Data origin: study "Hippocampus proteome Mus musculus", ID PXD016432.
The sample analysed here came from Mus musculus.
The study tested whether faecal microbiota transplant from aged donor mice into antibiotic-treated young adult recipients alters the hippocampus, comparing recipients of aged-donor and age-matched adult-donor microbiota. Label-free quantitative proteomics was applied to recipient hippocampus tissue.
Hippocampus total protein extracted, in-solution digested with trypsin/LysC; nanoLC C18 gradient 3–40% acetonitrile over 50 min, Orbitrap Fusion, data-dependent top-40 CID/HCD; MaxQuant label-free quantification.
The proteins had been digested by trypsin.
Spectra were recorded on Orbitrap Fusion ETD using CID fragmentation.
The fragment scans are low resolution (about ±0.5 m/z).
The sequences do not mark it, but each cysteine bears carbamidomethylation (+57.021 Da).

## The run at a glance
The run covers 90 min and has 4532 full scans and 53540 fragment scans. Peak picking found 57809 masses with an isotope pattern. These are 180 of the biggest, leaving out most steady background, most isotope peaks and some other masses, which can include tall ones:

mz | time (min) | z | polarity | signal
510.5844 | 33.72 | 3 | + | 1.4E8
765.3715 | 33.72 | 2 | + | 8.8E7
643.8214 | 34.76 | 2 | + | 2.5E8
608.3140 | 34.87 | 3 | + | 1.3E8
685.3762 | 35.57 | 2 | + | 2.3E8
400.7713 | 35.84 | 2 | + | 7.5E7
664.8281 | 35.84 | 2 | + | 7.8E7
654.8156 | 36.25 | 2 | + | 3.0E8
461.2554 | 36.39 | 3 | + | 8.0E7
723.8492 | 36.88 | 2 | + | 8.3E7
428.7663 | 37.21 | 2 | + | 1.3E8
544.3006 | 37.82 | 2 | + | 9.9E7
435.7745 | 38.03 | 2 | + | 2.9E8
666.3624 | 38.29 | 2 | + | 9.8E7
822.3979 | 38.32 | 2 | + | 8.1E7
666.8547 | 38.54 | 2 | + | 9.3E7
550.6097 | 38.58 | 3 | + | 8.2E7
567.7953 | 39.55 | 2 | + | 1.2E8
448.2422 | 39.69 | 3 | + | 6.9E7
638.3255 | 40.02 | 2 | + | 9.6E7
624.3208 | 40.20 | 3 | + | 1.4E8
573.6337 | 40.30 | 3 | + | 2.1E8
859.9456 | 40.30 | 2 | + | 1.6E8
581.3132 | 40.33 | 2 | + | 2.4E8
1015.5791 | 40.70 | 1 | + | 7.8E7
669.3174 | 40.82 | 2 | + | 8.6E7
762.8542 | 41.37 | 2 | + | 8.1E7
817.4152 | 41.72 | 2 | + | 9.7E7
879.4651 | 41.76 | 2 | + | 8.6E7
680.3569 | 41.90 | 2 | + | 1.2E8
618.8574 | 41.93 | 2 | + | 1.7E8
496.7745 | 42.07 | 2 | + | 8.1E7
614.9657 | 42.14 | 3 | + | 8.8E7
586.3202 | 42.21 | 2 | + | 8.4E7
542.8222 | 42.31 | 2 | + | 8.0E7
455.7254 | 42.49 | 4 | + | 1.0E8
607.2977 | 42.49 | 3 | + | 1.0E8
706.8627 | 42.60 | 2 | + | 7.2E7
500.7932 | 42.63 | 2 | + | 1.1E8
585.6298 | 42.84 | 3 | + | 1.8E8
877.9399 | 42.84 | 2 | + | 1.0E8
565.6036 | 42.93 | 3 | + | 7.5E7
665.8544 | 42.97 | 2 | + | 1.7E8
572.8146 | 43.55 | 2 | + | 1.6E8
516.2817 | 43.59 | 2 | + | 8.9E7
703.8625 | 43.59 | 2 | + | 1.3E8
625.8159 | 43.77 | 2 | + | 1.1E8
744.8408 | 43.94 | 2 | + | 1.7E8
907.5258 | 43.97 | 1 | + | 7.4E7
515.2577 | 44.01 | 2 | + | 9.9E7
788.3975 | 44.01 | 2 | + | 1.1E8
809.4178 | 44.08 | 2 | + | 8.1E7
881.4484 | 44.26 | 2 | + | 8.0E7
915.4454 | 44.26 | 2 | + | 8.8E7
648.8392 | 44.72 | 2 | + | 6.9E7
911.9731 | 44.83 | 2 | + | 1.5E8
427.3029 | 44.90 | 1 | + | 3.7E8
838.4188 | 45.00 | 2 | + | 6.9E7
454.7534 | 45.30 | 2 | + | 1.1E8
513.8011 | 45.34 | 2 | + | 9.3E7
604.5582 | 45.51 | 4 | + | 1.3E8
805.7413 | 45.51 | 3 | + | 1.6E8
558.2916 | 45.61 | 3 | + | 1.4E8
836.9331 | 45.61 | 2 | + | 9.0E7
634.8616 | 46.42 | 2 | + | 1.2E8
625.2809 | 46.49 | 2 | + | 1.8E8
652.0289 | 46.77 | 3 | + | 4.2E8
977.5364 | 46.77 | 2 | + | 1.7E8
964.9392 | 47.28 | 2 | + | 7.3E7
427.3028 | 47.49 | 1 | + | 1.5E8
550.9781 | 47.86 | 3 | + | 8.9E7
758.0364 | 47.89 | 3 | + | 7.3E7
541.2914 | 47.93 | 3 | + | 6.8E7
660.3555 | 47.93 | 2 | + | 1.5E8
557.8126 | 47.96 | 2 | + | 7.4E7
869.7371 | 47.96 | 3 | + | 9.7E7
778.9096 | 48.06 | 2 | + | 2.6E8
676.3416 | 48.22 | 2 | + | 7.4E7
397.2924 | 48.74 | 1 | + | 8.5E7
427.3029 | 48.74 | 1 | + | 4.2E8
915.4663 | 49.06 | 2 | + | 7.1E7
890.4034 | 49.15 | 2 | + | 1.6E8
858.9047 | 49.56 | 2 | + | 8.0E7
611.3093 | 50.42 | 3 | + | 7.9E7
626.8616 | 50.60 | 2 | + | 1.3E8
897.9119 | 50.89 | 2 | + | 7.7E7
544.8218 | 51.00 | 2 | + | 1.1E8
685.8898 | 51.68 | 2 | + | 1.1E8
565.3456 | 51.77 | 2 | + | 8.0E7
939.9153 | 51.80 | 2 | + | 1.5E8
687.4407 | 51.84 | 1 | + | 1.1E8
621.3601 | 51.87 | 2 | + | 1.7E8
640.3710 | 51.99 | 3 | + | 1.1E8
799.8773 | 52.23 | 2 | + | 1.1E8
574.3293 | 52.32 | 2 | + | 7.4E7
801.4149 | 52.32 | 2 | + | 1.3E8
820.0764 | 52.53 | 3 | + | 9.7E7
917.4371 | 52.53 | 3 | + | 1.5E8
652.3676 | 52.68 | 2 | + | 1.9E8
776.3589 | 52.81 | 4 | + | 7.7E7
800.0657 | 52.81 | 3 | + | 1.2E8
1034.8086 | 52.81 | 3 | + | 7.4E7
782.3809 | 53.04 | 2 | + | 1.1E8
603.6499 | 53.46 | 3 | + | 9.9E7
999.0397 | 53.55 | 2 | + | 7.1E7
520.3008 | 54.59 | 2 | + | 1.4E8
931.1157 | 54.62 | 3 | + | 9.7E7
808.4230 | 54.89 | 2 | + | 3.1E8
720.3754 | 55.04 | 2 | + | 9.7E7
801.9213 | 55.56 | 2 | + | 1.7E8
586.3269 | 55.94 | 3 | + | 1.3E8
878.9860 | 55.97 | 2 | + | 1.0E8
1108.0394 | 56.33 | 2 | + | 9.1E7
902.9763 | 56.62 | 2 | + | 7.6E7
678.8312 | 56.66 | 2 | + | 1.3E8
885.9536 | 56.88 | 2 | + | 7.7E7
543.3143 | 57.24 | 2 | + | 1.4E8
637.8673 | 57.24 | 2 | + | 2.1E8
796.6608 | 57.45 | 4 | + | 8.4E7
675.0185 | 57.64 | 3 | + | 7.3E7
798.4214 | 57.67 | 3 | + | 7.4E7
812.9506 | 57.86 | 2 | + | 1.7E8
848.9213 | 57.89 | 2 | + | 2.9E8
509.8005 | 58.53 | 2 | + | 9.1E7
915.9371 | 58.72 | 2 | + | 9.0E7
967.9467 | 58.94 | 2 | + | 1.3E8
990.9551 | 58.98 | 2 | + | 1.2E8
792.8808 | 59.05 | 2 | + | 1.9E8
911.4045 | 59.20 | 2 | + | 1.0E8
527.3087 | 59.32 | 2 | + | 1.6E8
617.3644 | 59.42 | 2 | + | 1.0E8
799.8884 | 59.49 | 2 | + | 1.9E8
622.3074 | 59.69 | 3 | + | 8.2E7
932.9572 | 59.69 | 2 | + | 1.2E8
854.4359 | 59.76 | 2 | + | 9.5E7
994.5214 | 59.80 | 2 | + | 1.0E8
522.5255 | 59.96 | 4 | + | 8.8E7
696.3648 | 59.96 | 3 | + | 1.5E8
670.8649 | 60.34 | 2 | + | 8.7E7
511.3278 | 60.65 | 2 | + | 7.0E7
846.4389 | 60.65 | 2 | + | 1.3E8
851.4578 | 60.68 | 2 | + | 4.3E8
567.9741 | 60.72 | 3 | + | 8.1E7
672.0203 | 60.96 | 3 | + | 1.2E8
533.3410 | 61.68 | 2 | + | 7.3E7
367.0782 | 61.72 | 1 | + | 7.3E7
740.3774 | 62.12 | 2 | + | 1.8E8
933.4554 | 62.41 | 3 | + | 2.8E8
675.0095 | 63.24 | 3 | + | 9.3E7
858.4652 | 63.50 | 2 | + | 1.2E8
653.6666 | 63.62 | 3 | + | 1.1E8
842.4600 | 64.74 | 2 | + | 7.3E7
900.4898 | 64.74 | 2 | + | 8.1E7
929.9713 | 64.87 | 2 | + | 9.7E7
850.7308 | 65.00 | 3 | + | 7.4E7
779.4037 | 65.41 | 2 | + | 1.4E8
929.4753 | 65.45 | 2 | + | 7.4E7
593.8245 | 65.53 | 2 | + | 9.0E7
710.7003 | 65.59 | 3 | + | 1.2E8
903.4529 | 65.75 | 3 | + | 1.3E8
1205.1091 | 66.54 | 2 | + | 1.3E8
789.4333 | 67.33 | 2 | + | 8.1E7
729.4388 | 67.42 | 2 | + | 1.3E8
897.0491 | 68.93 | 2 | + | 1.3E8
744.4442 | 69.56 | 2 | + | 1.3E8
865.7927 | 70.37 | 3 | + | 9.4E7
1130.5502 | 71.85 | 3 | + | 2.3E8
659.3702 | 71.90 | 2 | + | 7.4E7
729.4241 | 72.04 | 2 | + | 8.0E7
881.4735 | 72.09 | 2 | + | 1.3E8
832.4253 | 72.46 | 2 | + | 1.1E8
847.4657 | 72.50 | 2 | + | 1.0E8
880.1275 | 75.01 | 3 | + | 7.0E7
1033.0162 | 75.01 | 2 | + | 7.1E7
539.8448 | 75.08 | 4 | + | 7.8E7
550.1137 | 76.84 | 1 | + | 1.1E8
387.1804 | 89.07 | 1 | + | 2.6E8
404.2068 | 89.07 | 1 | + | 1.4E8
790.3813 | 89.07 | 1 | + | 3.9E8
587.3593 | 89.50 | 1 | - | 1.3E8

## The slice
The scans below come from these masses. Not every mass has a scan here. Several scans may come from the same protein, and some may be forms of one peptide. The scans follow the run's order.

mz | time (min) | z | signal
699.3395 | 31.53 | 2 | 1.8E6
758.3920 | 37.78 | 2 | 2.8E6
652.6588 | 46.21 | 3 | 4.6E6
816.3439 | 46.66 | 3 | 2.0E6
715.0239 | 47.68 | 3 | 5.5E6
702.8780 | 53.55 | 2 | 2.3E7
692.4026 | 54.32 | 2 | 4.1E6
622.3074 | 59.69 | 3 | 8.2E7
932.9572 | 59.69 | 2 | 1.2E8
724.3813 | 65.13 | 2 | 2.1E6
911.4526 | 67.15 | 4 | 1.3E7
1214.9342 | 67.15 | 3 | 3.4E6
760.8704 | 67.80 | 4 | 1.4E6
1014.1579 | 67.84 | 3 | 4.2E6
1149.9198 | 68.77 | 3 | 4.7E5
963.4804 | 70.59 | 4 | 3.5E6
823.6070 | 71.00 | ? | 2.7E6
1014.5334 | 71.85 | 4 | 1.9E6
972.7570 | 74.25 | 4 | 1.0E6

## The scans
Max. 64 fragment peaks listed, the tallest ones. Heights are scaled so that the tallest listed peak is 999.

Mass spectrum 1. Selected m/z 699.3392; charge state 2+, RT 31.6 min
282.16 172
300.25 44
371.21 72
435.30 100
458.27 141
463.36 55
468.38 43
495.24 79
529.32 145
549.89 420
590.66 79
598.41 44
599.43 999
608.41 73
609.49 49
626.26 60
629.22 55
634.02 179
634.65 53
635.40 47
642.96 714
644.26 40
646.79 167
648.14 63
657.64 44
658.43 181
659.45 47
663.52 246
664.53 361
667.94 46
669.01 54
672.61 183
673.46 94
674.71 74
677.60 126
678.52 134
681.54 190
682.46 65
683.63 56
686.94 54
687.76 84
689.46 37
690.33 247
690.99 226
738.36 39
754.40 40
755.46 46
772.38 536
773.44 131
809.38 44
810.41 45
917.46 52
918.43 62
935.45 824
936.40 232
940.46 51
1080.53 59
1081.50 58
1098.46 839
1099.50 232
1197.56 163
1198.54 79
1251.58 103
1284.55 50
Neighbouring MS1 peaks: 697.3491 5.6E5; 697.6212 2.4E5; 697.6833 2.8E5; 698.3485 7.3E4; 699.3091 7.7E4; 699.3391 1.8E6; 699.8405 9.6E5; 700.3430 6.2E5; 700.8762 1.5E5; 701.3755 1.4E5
Top hit: ISVYYNEASSHK - 0.99
Source protein: Tubulin beta-3 chain (Tubb3, Q9ERD7)
Explained peaks: 371.21 (y(3)), 458.27 (y(4)), 529.32 (y(5)), 658.43 (y(6)), 772.38 (y(7)), 935.45 (y(8)), 468.38 (y(8)^2), 1098.46 (y(9)), 549.89 (y(9)^2), 1197.56 (y(10)), 599.43 (y(10)^2), 1284.55 (y(11)), 642.96 (y(11)^2), 300.25 (b(3)), 463.36 (b(4)), 940.46 (b(8)), 1251.58 (b(11)), 754.40 (y(7)-18), 917.46 (y(8)-18), 918.43 (y(8)-17), 1080.53 (y(9)-18), 634.02 (y(11)-18^2), 282.16 (b(3)-18), 608.41 (b(5)-18), 435.30 (a(4)), 598.41 (a(5)), 690.33 (precursor-18^2), 659.45 (y(6) 13C), 773.44 (y(7) 13C), 936.40 (y(8) 13C), 1099.50 (y(9) 13C), 1198.54 (y(10) 13C)

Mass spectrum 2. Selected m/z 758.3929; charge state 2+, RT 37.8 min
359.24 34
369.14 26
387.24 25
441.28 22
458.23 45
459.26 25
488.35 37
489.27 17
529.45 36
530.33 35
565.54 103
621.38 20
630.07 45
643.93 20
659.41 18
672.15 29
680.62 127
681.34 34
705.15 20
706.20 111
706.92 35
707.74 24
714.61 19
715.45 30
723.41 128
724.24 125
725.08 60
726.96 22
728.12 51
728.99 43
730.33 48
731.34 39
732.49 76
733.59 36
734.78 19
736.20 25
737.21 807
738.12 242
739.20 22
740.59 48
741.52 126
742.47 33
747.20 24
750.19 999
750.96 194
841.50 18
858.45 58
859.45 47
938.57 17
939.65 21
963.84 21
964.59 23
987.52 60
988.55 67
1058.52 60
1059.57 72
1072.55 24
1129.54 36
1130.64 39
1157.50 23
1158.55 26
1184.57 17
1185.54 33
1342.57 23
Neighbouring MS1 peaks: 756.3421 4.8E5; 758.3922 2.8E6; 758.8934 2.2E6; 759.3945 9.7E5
Top hit: (+43.01)-LTEAAEQNKEAIR - 0.85
Source protein: Neurofilament medium polypeptide (Nefm, P08553)
Explained peaks: 488.35 (y(4)), 730.33 (y(6)), 858.45 (y(7)), 987.52 (y(8)), 1058.52 (y(9)), 565.54 (y(10)^2), 680.62 (y(12)^2), 387.24 (b(3)), 458.23 (b(4)), 1157.50 (b(10)), 1342.57 (y(12)-17), 369.14 (b(3)-18), 750.19 (precursor-17^2)

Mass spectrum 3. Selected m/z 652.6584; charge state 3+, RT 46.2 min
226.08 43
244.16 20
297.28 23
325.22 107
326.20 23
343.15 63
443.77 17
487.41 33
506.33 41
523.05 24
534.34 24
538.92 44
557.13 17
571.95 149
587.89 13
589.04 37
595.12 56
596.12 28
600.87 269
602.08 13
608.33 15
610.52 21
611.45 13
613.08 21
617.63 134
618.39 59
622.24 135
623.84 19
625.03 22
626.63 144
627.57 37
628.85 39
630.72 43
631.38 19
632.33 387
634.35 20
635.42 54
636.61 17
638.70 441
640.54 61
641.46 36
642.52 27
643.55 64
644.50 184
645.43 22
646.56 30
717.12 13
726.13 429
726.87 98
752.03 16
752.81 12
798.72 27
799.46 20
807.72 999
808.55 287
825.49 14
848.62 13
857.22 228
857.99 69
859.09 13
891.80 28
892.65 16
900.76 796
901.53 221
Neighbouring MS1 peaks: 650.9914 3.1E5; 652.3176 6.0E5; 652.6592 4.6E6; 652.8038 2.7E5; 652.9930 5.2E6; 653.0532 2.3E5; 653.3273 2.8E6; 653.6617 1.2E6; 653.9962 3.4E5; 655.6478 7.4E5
Top hit: (+43.01)-ISVYYNEASSHKYVPR - 0.85
Source protein: Tubulin beta-3 chain (Tubb3, Q9ERD7)
Explained peaks: 534.34 (y(4)), 799.46 (y(6)), 487.41 (y(8)^2), 644.50 (y(11)^2), 726.13 (y(12)^2), 807.72 (y(13)^2), 857.22 (y(14)^2), 571.95 (y(14)^3), 900.76 (y(15)^2), 600.87 (y(15)^3), 244.16 (b(2)), 343.15 (b(3)), 506.33 (b(4)), 226.08 (b(2)-18), 638.70 (b(11)-18^2), 325.22 (b(3)-18 or y(8)^3)

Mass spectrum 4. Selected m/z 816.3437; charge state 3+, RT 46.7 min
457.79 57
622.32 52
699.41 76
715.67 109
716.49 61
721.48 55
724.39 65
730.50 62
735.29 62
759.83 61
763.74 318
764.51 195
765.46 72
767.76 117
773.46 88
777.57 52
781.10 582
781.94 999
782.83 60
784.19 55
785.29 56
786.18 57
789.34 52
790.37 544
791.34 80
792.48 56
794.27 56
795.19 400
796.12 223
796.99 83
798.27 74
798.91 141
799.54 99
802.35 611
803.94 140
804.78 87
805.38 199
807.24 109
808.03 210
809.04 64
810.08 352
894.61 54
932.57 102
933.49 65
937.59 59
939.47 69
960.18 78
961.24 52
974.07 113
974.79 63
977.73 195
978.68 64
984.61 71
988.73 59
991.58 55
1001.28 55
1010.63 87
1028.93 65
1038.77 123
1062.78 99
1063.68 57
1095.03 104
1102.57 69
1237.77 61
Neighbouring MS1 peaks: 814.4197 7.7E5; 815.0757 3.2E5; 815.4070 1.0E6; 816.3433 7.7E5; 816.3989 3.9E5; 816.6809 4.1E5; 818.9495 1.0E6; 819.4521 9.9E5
Top hit: (+43.01)-SQLECHSDQNMHQAEEWFK - 0.75
Source protein: Neurofilament medium polypeptide (Nefm, P08553), if the peptide is right
Explained peaks: 937.59 (y(7)), 781.94 (y(12)^2), 974.07 (y(15)^2), 1038.77 (y(16)^2), 1095.03 (y(17)^2), 798.27 (b(6)), 984.61 (b(16)^2)

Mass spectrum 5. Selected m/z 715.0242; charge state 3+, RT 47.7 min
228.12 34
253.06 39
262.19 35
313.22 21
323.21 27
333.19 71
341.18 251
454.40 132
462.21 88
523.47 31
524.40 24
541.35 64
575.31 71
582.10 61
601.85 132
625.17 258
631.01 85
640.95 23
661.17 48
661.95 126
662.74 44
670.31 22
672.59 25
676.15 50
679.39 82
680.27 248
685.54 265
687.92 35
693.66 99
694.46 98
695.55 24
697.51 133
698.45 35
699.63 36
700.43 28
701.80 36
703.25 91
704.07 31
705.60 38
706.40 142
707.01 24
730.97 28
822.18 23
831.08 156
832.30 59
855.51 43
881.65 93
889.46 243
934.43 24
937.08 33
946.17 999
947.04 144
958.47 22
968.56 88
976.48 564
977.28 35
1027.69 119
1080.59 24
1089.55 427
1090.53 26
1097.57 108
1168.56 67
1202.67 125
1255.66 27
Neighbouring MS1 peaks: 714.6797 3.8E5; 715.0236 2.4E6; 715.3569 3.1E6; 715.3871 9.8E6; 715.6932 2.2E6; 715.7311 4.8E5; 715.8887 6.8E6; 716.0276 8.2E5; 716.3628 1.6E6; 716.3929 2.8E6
Top hit: VGEFSGANKEKLEASITEYA - 0.65
Source protein: Thioredoxin (Txn, P10639), if the peptide is right
Explained peaks: 253.06 (y(2)), 631.01 (b(12)^2), 730.97 (b(14)^2), 831.08 (b(16)^2), 881.65 (b(17)^2), 946.17 (b(18)^2), 1027.69 (b(19)^2), 685.54 (b(19)^3)

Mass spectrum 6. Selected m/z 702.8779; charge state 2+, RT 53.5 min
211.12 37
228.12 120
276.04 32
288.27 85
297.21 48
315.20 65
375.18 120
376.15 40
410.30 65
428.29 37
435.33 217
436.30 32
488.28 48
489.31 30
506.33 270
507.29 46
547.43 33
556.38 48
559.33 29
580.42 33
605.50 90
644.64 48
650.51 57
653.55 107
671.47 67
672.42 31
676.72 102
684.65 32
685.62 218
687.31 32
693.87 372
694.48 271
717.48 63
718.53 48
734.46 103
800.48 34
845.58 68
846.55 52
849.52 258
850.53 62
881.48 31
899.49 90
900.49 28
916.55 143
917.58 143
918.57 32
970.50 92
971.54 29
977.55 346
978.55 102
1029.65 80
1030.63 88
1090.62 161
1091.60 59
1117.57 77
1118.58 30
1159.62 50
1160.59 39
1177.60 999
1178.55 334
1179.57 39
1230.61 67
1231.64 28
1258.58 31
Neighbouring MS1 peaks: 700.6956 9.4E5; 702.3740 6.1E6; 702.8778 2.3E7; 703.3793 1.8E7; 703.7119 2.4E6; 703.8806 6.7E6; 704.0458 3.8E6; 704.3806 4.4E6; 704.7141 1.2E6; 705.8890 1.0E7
Top hit: VQSLQDEVAFLR - 0.99
Source protein: Neurofilament medium polypeptide (Nefm, P08553)
Explained peaks: 288.27 (y(2)), 435.33 (y(3)), 506.33 (y(4)), 605.50 (y(5)), 734.46 (y(6)), 849.52 (y(7)), 977.55 (y(8)), 1090.62 (y(9)), 1177.60 (y(10)), 653.55 (y(11)^2), 228.12 (b(2)), 315.20 (b(3)), 428.29 (b(4)), 556.38 (b(5)), 671.47 (b(6)), 800.48 (b(7)), 899.49 (b(8)), 970.50 (b(9)), 1117.57 (b(10)), 1230.61 (b(11)), 488.28 (y(4)-18), 717.48 (y(6)-17), 1159.62 (y(10)-18), 211.12 (b(2)-17), 297.21 (b(3)-18), 410.30 (b(4)-18), 881.48 (b(8)-18), 693.87 (precursor-18^2), 436.30 (y(3) 13C), 507.29 (y(4) 13C), 672.42 (b(6) 13C), 850.53 (y(7) 13C), 900.49 (b(8) 13C), 971.54 (b(9) 13C), 978.55 (y(8) 13C), 1091.60 (y(9) 13C), 1118.58 (b(10) 13C), 1178.55 (y(10) 13C), 1231.64 (b(11) 13C)

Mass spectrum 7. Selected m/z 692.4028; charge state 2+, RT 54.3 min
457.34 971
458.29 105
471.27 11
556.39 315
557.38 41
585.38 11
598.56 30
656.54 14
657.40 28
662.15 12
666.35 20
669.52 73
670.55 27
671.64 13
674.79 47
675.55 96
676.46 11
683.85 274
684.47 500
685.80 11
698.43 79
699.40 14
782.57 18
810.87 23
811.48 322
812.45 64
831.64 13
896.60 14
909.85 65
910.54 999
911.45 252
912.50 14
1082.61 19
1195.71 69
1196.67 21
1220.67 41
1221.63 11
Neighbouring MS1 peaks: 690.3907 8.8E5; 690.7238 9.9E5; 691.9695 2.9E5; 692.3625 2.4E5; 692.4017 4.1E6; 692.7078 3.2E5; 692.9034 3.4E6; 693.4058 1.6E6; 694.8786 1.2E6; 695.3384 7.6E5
Top hit: KTQVSRARPGGAR - 0.60
Source protein: Kit ligand (Kitl, Q8C9K1), if the peptide is right
Explained peaks: 684.47 (y(7)), 666.35 (y(7)-18), 457.34 (y(5) or b(4)), 910.54 (b(8)-17 or y(9)-17)

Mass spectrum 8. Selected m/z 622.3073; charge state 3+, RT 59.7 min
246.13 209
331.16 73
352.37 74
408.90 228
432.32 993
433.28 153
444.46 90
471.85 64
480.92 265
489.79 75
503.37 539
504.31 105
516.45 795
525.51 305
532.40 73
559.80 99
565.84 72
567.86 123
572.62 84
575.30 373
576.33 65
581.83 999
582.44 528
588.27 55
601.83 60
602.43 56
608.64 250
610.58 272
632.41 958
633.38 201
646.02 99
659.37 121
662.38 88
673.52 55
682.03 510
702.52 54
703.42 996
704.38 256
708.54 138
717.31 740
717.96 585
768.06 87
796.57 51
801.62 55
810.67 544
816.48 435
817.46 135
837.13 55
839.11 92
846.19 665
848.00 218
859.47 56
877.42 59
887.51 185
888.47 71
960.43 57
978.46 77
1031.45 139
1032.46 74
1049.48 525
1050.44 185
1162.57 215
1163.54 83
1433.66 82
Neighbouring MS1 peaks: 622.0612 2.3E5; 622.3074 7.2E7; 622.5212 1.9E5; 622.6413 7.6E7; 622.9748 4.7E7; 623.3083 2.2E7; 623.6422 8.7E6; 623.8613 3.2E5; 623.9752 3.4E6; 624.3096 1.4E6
Top hit: AVCMLSNTTAIAEAWAR - 0.99
Source protein: Tubulin alpha-1A chain (Tuba1a, P68369) (or a close relative)
Explained peaks: 246.13 (y(2)), 432.32 (y(3)), 503.37 (y(4)), 632.41 (y(5)), 703.42 (y(6)), 352.37 (y(6)^2), 816.48 (y(7)), 408.90 (y(7)^2), 887.51 (y(8)), 444.46 (y(8)^2), 602.43 (y(11)^2), 646.02 (y(12)^2), 702.52 (y(13)^2), 768.06 (y(14)^2), 848.00 (y(15)^2), 331.16 (b(3)), 575.30 (b(5)), 662.38 (b(6)), 877.42 (b(8)), 978.46 (b(9)), 489.79 (b(9)^2), 1049.48 (b(10)), 525.51 (b(10)^2), 1162.57 (b(11)), 581.83 (b(11)^2), 682.03 (b(13)^2), 1433.66 (b(14)), 717.31 (b(14)^2), 810.67 (b(15)^2), 846.19 (b(16)^2), 839.11 (y(15)-18^2), 859.47 (b(8)-18), 960.43 (b(9)-18), 480.92 (b(9)-18^2), 1031.45 (b(10)-18), 516.45 (b(10)-18^2), 708.54 (b(14)-18^2), 801.62 (b(15)-18^2), 837.13 (b(16)-18^2), 433.28 (y(3) 13C), 504.31 (y(4) 13C), 576.33 (b(5) 13C), 633.38 (y(5) 13C), 704.38 (y(6) 13C), 817.46 (y(7) 13C), 1050.44 (b(10) 13C), 1163.54 (b(11) 13C)

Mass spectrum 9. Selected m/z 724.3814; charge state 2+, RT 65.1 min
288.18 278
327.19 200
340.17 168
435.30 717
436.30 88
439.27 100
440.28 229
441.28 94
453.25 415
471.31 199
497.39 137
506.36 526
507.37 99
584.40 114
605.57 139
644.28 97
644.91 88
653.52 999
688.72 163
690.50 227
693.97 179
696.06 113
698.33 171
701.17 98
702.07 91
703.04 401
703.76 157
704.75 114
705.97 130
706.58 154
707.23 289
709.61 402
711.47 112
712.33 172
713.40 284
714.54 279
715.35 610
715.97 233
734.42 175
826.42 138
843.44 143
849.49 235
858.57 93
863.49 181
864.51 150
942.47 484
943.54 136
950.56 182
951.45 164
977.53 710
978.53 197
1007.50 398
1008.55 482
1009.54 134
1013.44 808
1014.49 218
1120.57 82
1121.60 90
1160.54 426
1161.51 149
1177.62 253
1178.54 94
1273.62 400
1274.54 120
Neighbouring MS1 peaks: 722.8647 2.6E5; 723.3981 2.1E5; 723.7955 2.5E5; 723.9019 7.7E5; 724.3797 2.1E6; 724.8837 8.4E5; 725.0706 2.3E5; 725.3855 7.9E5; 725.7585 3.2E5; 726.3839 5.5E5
Relative to scan 6, the neutral mass is about 43.01 Da heavier. Recurring here: scan 6's y(2), y(3), y(4), y(6), y(7), y(8), y(10) and y(11)^2. Shifted by that mass: scan 6's b(4) to 471.31, b(7) to 843.44, b(8) to 942.47, b(9) to 1013.44, b(10) to 1160.54.
Top hit: (+43.01)-VQSLQDEVAFLR - 0.90
Source protein: Neurofilament medium polypeptide (Nefm, P08553)
Explained peaks: 288.18 (y(2)), 435.30 (y(3)), 506.36 (y(4)), 734.42 (y(6)), 849.49 (y(7)), 977.53 (y(8)), 1177.62 (y(10)), 653.52 (y(11)^2), 471.31 (b(4)), 843.44 (b(7)), 942.47 (b(8)), 1013.44 (b(9)), 1160.54 (b(10)), 1273.62 (b(11)), 340.17 (b(3)-18), 453.25 (b(4)-18), 826.42 (b(7)-17), 715.35 (precursor-18^2), 436.30 (y(3) 13C), 507.37 (y(4) 13C), 943.54 (b(8) 13C), 978.53 (y(8) 13C), 1014.49 (b(9) 13C), 1161.51 (b(10) 13C), 1178.54 (y(10) 13C), 1274.54 (b(11) 13C)

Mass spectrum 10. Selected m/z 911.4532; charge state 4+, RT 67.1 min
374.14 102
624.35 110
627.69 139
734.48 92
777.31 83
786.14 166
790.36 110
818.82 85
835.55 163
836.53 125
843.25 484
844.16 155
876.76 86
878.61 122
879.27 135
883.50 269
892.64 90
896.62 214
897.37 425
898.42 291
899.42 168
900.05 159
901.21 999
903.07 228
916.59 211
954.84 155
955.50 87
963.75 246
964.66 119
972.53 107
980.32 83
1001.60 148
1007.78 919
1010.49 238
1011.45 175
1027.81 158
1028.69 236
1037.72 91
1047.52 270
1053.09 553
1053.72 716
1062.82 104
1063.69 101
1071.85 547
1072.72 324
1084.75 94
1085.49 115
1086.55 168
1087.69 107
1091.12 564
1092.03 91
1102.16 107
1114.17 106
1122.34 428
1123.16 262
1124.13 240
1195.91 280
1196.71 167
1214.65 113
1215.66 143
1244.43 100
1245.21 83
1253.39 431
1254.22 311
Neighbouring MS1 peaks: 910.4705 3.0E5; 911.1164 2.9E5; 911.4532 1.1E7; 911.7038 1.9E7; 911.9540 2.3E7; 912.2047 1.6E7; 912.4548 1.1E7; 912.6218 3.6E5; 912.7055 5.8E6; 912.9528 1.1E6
Top hit: (+43.01)-ACVIHGTDLKDFTSEQIDEILQNHTEIVFAR - 0.85
Source protein: Sodium/potassium-transporting ATPase subunit alpha-3 (Atp1a3, Q6PIC6)
Explained peaks: 734.48 (y(6)), 835.55 (y(7)), 972.53 (y(8)), 1086.55 (y(9)), 1214.65 (y(10)), 843.25 (y(14)^2), 963.75 (y(16)^2), 1071.85 (y(18)^2), 1122.34 (y(19)^2), 1195.91 (y(20)^2), 878.61 (y(22)^3), 1053.09 (y(27)^3), 374.14 (b(3)), 624.35 (b(5)), 897.37 (b(8)), 1010.49 (b(9)), 980.32 (b(17)^2), 1037.72 (b(18)^2), 1102.16 (b(19)^2), 879.27 (b(8)-18), 1253.39 (y(21)^2 or b(11)), 898.42 (b(8) 13C), 1011.45 (b(9) 13C), 1087.69 (y(9) 13C)

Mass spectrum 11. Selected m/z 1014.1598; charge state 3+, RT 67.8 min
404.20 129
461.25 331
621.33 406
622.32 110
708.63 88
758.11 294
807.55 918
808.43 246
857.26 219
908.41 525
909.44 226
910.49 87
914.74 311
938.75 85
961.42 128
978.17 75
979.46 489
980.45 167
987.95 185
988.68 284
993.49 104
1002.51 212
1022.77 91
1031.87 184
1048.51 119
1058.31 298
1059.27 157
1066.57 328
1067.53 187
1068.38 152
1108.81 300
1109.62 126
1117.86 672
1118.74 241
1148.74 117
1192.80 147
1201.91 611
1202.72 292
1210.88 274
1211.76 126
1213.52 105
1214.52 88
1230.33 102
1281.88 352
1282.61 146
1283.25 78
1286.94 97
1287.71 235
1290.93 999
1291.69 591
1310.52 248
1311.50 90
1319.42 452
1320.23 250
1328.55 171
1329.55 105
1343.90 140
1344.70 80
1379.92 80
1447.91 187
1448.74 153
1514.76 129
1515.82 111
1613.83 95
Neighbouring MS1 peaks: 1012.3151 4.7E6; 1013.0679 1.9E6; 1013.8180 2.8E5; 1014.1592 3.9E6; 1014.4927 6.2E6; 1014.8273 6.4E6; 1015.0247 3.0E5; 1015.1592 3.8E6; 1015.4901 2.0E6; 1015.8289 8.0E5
Top hit: EAFQEALAAAGDKLVVVDFSATWCGPCK - 0.99
Source protein: Thioredoxin (Txn, P10639)
Explained peaks: 461.25 (y(4)), 621.33 (y(5)), 908.41 (y(7)), 979.46 (y(8)), 1066.57 (y(9)), 1213.52 (y(10)), 1328.55 (y(11)), 1283.25 (y(24)^2), 1002.51 (b(10)), 708.63 (b(14)^2), 1514.76 (b(15)), 758.11 (b(15)^2), 1613.83 (b(16)), 807.55 (b(16)^2), 857.26 (b(17)^2), 914.74 (b(18)^2), 987.95 (b(19)^2), 1031.87 (b(20)^2), 1117.86 (b(22)^2), 1210.88 (b(23)^2), 1290.93 (b(24)^2), 1319.42 (b(25)^2), 1447.91 (b(27)^2), 961.42 (y(8)-18), 1048.51 (y(9)-18), 1022.77 (b(20)-18^2), 1058.31 (b(21)-18^2), 1108.81 (b(22)-18^2), 1201.91 (b(23)-18^2), 1281.88 (b(24)-18^2), 404.20 (y(3) or y(6)^2), 622.32 (y(5) 13C), 909.44 (y(7) 13C), 980.45 (y(8) 13C), 1067.53 (y(9) 13C), 1214.52 (y(10) 13C), 1329.55 (y(11) 13C), 1515.82 (b(15) 13C)

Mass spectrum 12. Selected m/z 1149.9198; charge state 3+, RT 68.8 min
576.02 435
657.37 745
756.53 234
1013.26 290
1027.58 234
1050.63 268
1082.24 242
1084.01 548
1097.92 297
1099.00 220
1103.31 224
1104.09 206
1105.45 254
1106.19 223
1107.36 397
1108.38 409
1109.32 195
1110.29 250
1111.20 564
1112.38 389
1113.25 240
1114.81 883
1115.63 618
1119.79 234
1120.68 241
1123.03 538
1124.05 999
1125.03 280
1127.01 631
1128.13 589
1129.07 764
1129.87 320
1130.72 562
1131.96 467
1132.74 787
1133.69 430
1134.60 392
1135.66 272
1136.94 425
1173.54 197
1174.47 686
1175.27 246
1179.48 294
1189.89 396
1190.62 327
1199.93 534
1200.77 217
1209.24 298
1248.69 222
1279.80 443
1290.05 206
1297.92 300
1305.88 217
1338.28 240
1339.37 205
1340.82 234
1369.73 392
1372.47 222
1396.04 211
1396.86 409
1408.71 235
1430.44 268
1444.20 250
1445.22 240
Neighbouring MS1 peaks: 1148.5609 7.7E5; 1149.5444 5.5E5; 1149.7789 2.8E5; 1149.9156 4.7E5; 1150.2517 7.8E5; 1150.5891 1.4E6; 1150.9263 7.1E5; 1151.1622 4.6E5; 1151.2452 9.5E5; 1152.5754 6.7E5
Top hit: (+43.01)-TIQFVDWCPTGFKVGINYQPPTVVPGGDLAK - 0.35
Source protein: Tubulin alpha-1A chain (Tuba1a, P68369) (or a close relative), if the peptide is right
Explained peaks: 657.37 (y(7)), 756.53 (y(8)), 576.02 (y(12)^2), 1050.63 (y(20)^2), 1408.71 (y(26)^2), 1190.62 (b(9)), 1173.54 (b(9)-17)

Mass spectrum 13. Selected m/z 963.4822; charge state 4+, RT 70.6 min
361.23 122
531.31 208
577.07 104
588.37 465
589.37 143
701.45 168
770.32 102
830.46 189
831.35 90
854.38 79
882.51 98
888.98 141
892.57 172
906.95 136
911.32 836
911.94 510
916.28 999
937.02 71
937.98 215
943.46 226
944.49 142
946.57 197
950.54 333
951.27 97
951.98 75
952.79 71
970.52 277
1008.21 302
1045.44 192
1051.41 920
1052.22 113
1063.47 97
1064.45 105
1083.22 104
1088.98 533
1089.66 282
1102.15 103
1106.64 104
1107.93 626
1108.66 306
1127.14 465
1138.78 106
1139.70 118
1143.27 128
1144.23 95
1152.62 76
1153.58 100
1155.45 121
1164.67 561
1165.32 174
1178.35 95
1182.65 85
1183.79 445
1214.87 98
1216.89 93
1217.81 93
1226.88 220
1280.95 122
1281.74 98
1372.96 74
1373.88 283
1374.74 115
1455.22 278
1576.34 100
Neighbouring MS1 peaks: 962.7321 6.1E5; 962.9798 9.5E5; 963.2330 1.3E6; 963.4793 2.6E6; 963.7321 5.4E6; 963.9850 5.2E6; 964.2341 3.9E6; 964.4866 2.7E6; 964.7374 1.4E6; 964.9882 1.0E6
Top hit: CATILLQGKEQPLDEEMKEAFQNAYLELGGLGER - 0.90
Source protein: Sodium/potassium-transporting ATPase subunit alpha-3 (Atp1a3, Q6PIC6)
Explained peaks: 361.23 (y(3)), 531.31 (y(5)), 588.37 (y(6)), 701.45 (y(7)), 830.46 (y(8)), 943.46 (y(9)), 1106.64 (y(10)), 1143.27 (b(20)^2), 1216.89 (b(21)^2), 1280.95 (b(22)^2), 854.38 (b(22)^3), 1372.96 (b(24)^2), 916.28 (b(24)^3), 1008.21 (b(26)^3), 1088.98 (b(28)^3), 1164.67 (b(31)^3), 1089.66 (y(10)-17), 1107.93 (b(19)^2 or b(29)^3), 589.37 (y(6) 13C), 831.35 (y(8) 13C), 944.49 (y(9) 13C)

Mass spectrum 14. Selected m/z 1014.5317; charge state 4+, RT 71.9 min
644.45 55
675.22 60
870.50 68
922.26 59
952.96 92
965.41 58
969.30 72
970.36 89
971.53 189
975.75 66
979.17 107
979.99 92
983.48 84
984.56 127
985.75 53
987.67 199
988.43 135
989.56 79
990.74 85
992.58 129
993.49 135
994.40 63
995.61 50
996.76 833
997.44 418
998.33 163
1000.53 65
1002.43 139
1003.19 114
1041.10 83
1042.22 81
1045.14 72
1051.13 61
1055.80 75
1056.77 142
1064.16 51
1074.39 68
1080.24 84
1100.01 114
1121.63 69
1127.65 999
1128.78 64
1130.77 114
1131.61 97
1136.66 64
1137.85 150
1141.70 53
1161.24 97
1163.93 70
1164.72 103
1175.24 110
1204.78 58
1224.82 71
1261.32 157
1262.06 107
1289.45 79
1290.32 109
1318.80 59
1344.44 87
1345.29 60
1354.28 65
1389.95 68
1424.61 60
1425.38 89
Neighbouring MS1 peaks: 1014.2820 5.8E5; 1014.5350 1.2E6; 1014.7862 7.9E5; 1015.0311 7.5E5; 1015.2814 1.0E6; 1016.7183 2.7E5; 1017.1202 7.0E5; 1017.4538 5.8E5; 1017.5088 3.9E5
Top hit: none found

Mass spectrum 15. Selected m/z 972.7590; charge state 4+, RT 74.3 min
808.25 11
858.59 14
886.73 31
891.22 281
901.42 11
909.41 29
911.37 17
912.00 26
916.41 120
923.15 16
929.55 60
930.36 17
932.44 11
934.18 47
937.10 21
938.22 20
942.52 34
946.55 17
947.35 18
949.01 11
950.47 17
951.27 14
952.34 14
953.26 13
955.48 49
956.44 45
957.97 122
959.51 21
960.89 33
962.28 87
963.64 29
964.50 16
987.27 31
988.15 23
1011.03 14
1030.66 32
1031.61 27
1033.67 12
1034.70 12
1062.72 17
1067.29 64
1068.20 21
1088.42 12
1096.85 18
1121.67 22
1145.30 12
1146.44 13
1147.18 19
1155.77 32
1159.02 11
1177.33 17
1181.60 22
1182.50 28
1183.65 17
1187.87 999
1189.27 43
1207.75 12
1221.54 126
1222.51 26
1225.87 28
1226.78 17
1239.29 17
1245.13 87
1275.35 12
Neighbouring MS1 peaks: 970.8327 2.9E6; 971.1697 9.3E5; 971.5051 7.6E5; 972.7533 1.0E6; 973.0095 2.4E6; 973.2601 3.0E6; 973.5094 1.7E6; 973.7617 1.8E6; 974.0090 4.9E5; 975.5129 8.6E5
Top hit: not identified

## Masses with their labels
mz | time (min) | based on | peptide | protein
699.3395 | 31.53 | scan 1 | ISVYYNEASSHK | Tubb3
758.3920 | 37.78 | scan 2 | (+43.01)-LTEAAEQNKEAIR | Nefm
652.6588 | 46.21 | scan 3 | (+43.01)-ISVYYNEASSHKYVPR | Tubb3
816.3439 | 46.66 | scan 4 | (+43.01)-SQLECHSDQNMHQAEEWFK (uncertain) | Nefm, if the peptide is right
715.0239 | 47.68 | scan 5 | VGEFSGANKEKLEASITEYA (uncertain) | Txn, if the peptide is right
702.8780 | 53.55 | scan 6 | VQSLQDEVAFLR | Nefm
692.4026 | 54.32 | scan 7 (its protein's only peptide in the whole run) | KTQVSRARPGGAR (uncertain) | Kitl, if the peptide is right (rests on one peptide)
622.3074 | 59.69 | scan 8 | AVCMLSNTTAIAEAWAR | Tuba1a (or a close relative)
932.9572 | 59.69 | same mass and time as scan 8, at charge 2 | AVCMLSNTTAIAEAWAR | Tuba1a (or a close relative)
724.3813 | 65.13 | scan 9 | (+43.01)-VQSLQDEVAFLR | Nefm
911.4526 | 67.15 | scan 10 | (+43.01)-ACVIHGTDLKDFTSEQIDEILQNHTEIVFAR | Atp1a3
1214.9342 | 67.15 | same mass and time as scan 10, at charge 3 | (+43.01)-ACVIHGTDLKDFTSEQIDEILQNHTEIVFAR | Atp1a3
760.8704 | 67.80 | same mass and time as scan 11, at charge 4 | EAFQEALAAAGDKLVVVDFSATWCGPCK | Txn
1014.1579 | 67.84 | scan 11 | EAFQEALAAAGDKLVVVDFSATWCGPCK | Txn
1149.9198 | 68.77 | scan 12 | (+43.01)-TIQFVDWCPTGFKVGINYQPPTVVPGGDLAK (only a guess) | Tuba1a (or a close relative), if the peptide is right
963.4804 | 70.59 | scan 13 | CATILLQGKEQPLDEEMKEAFQNAYLELGGLGER | Atp1a3
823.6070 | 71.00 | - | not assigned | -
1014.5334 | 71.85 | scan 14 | not assigned | -
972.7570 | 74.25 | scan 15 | not assigned | -

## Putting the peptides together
- Scans 1 and 3: 2 peptides of Tubulin beta-3 chain (Tubb3, Q9ERD7). These scans cover residues 47-62 of its 450 residues.
- Scans 2, 6 and 9: 2 peptides of Neurofilament medium polypeptide (Nefm, P08553). These scans cover residues 222-233 and 297-309 of its 848 residues. Scan 4 may belong here too.
- Scans 10 and 13: 2 peptides of Sodium/potassium-transporting ATPase subunit alpha-3 (Atp1a3, Q6PIC6). These scans cover residues 508-541 and 652-682 of its 1013 residues.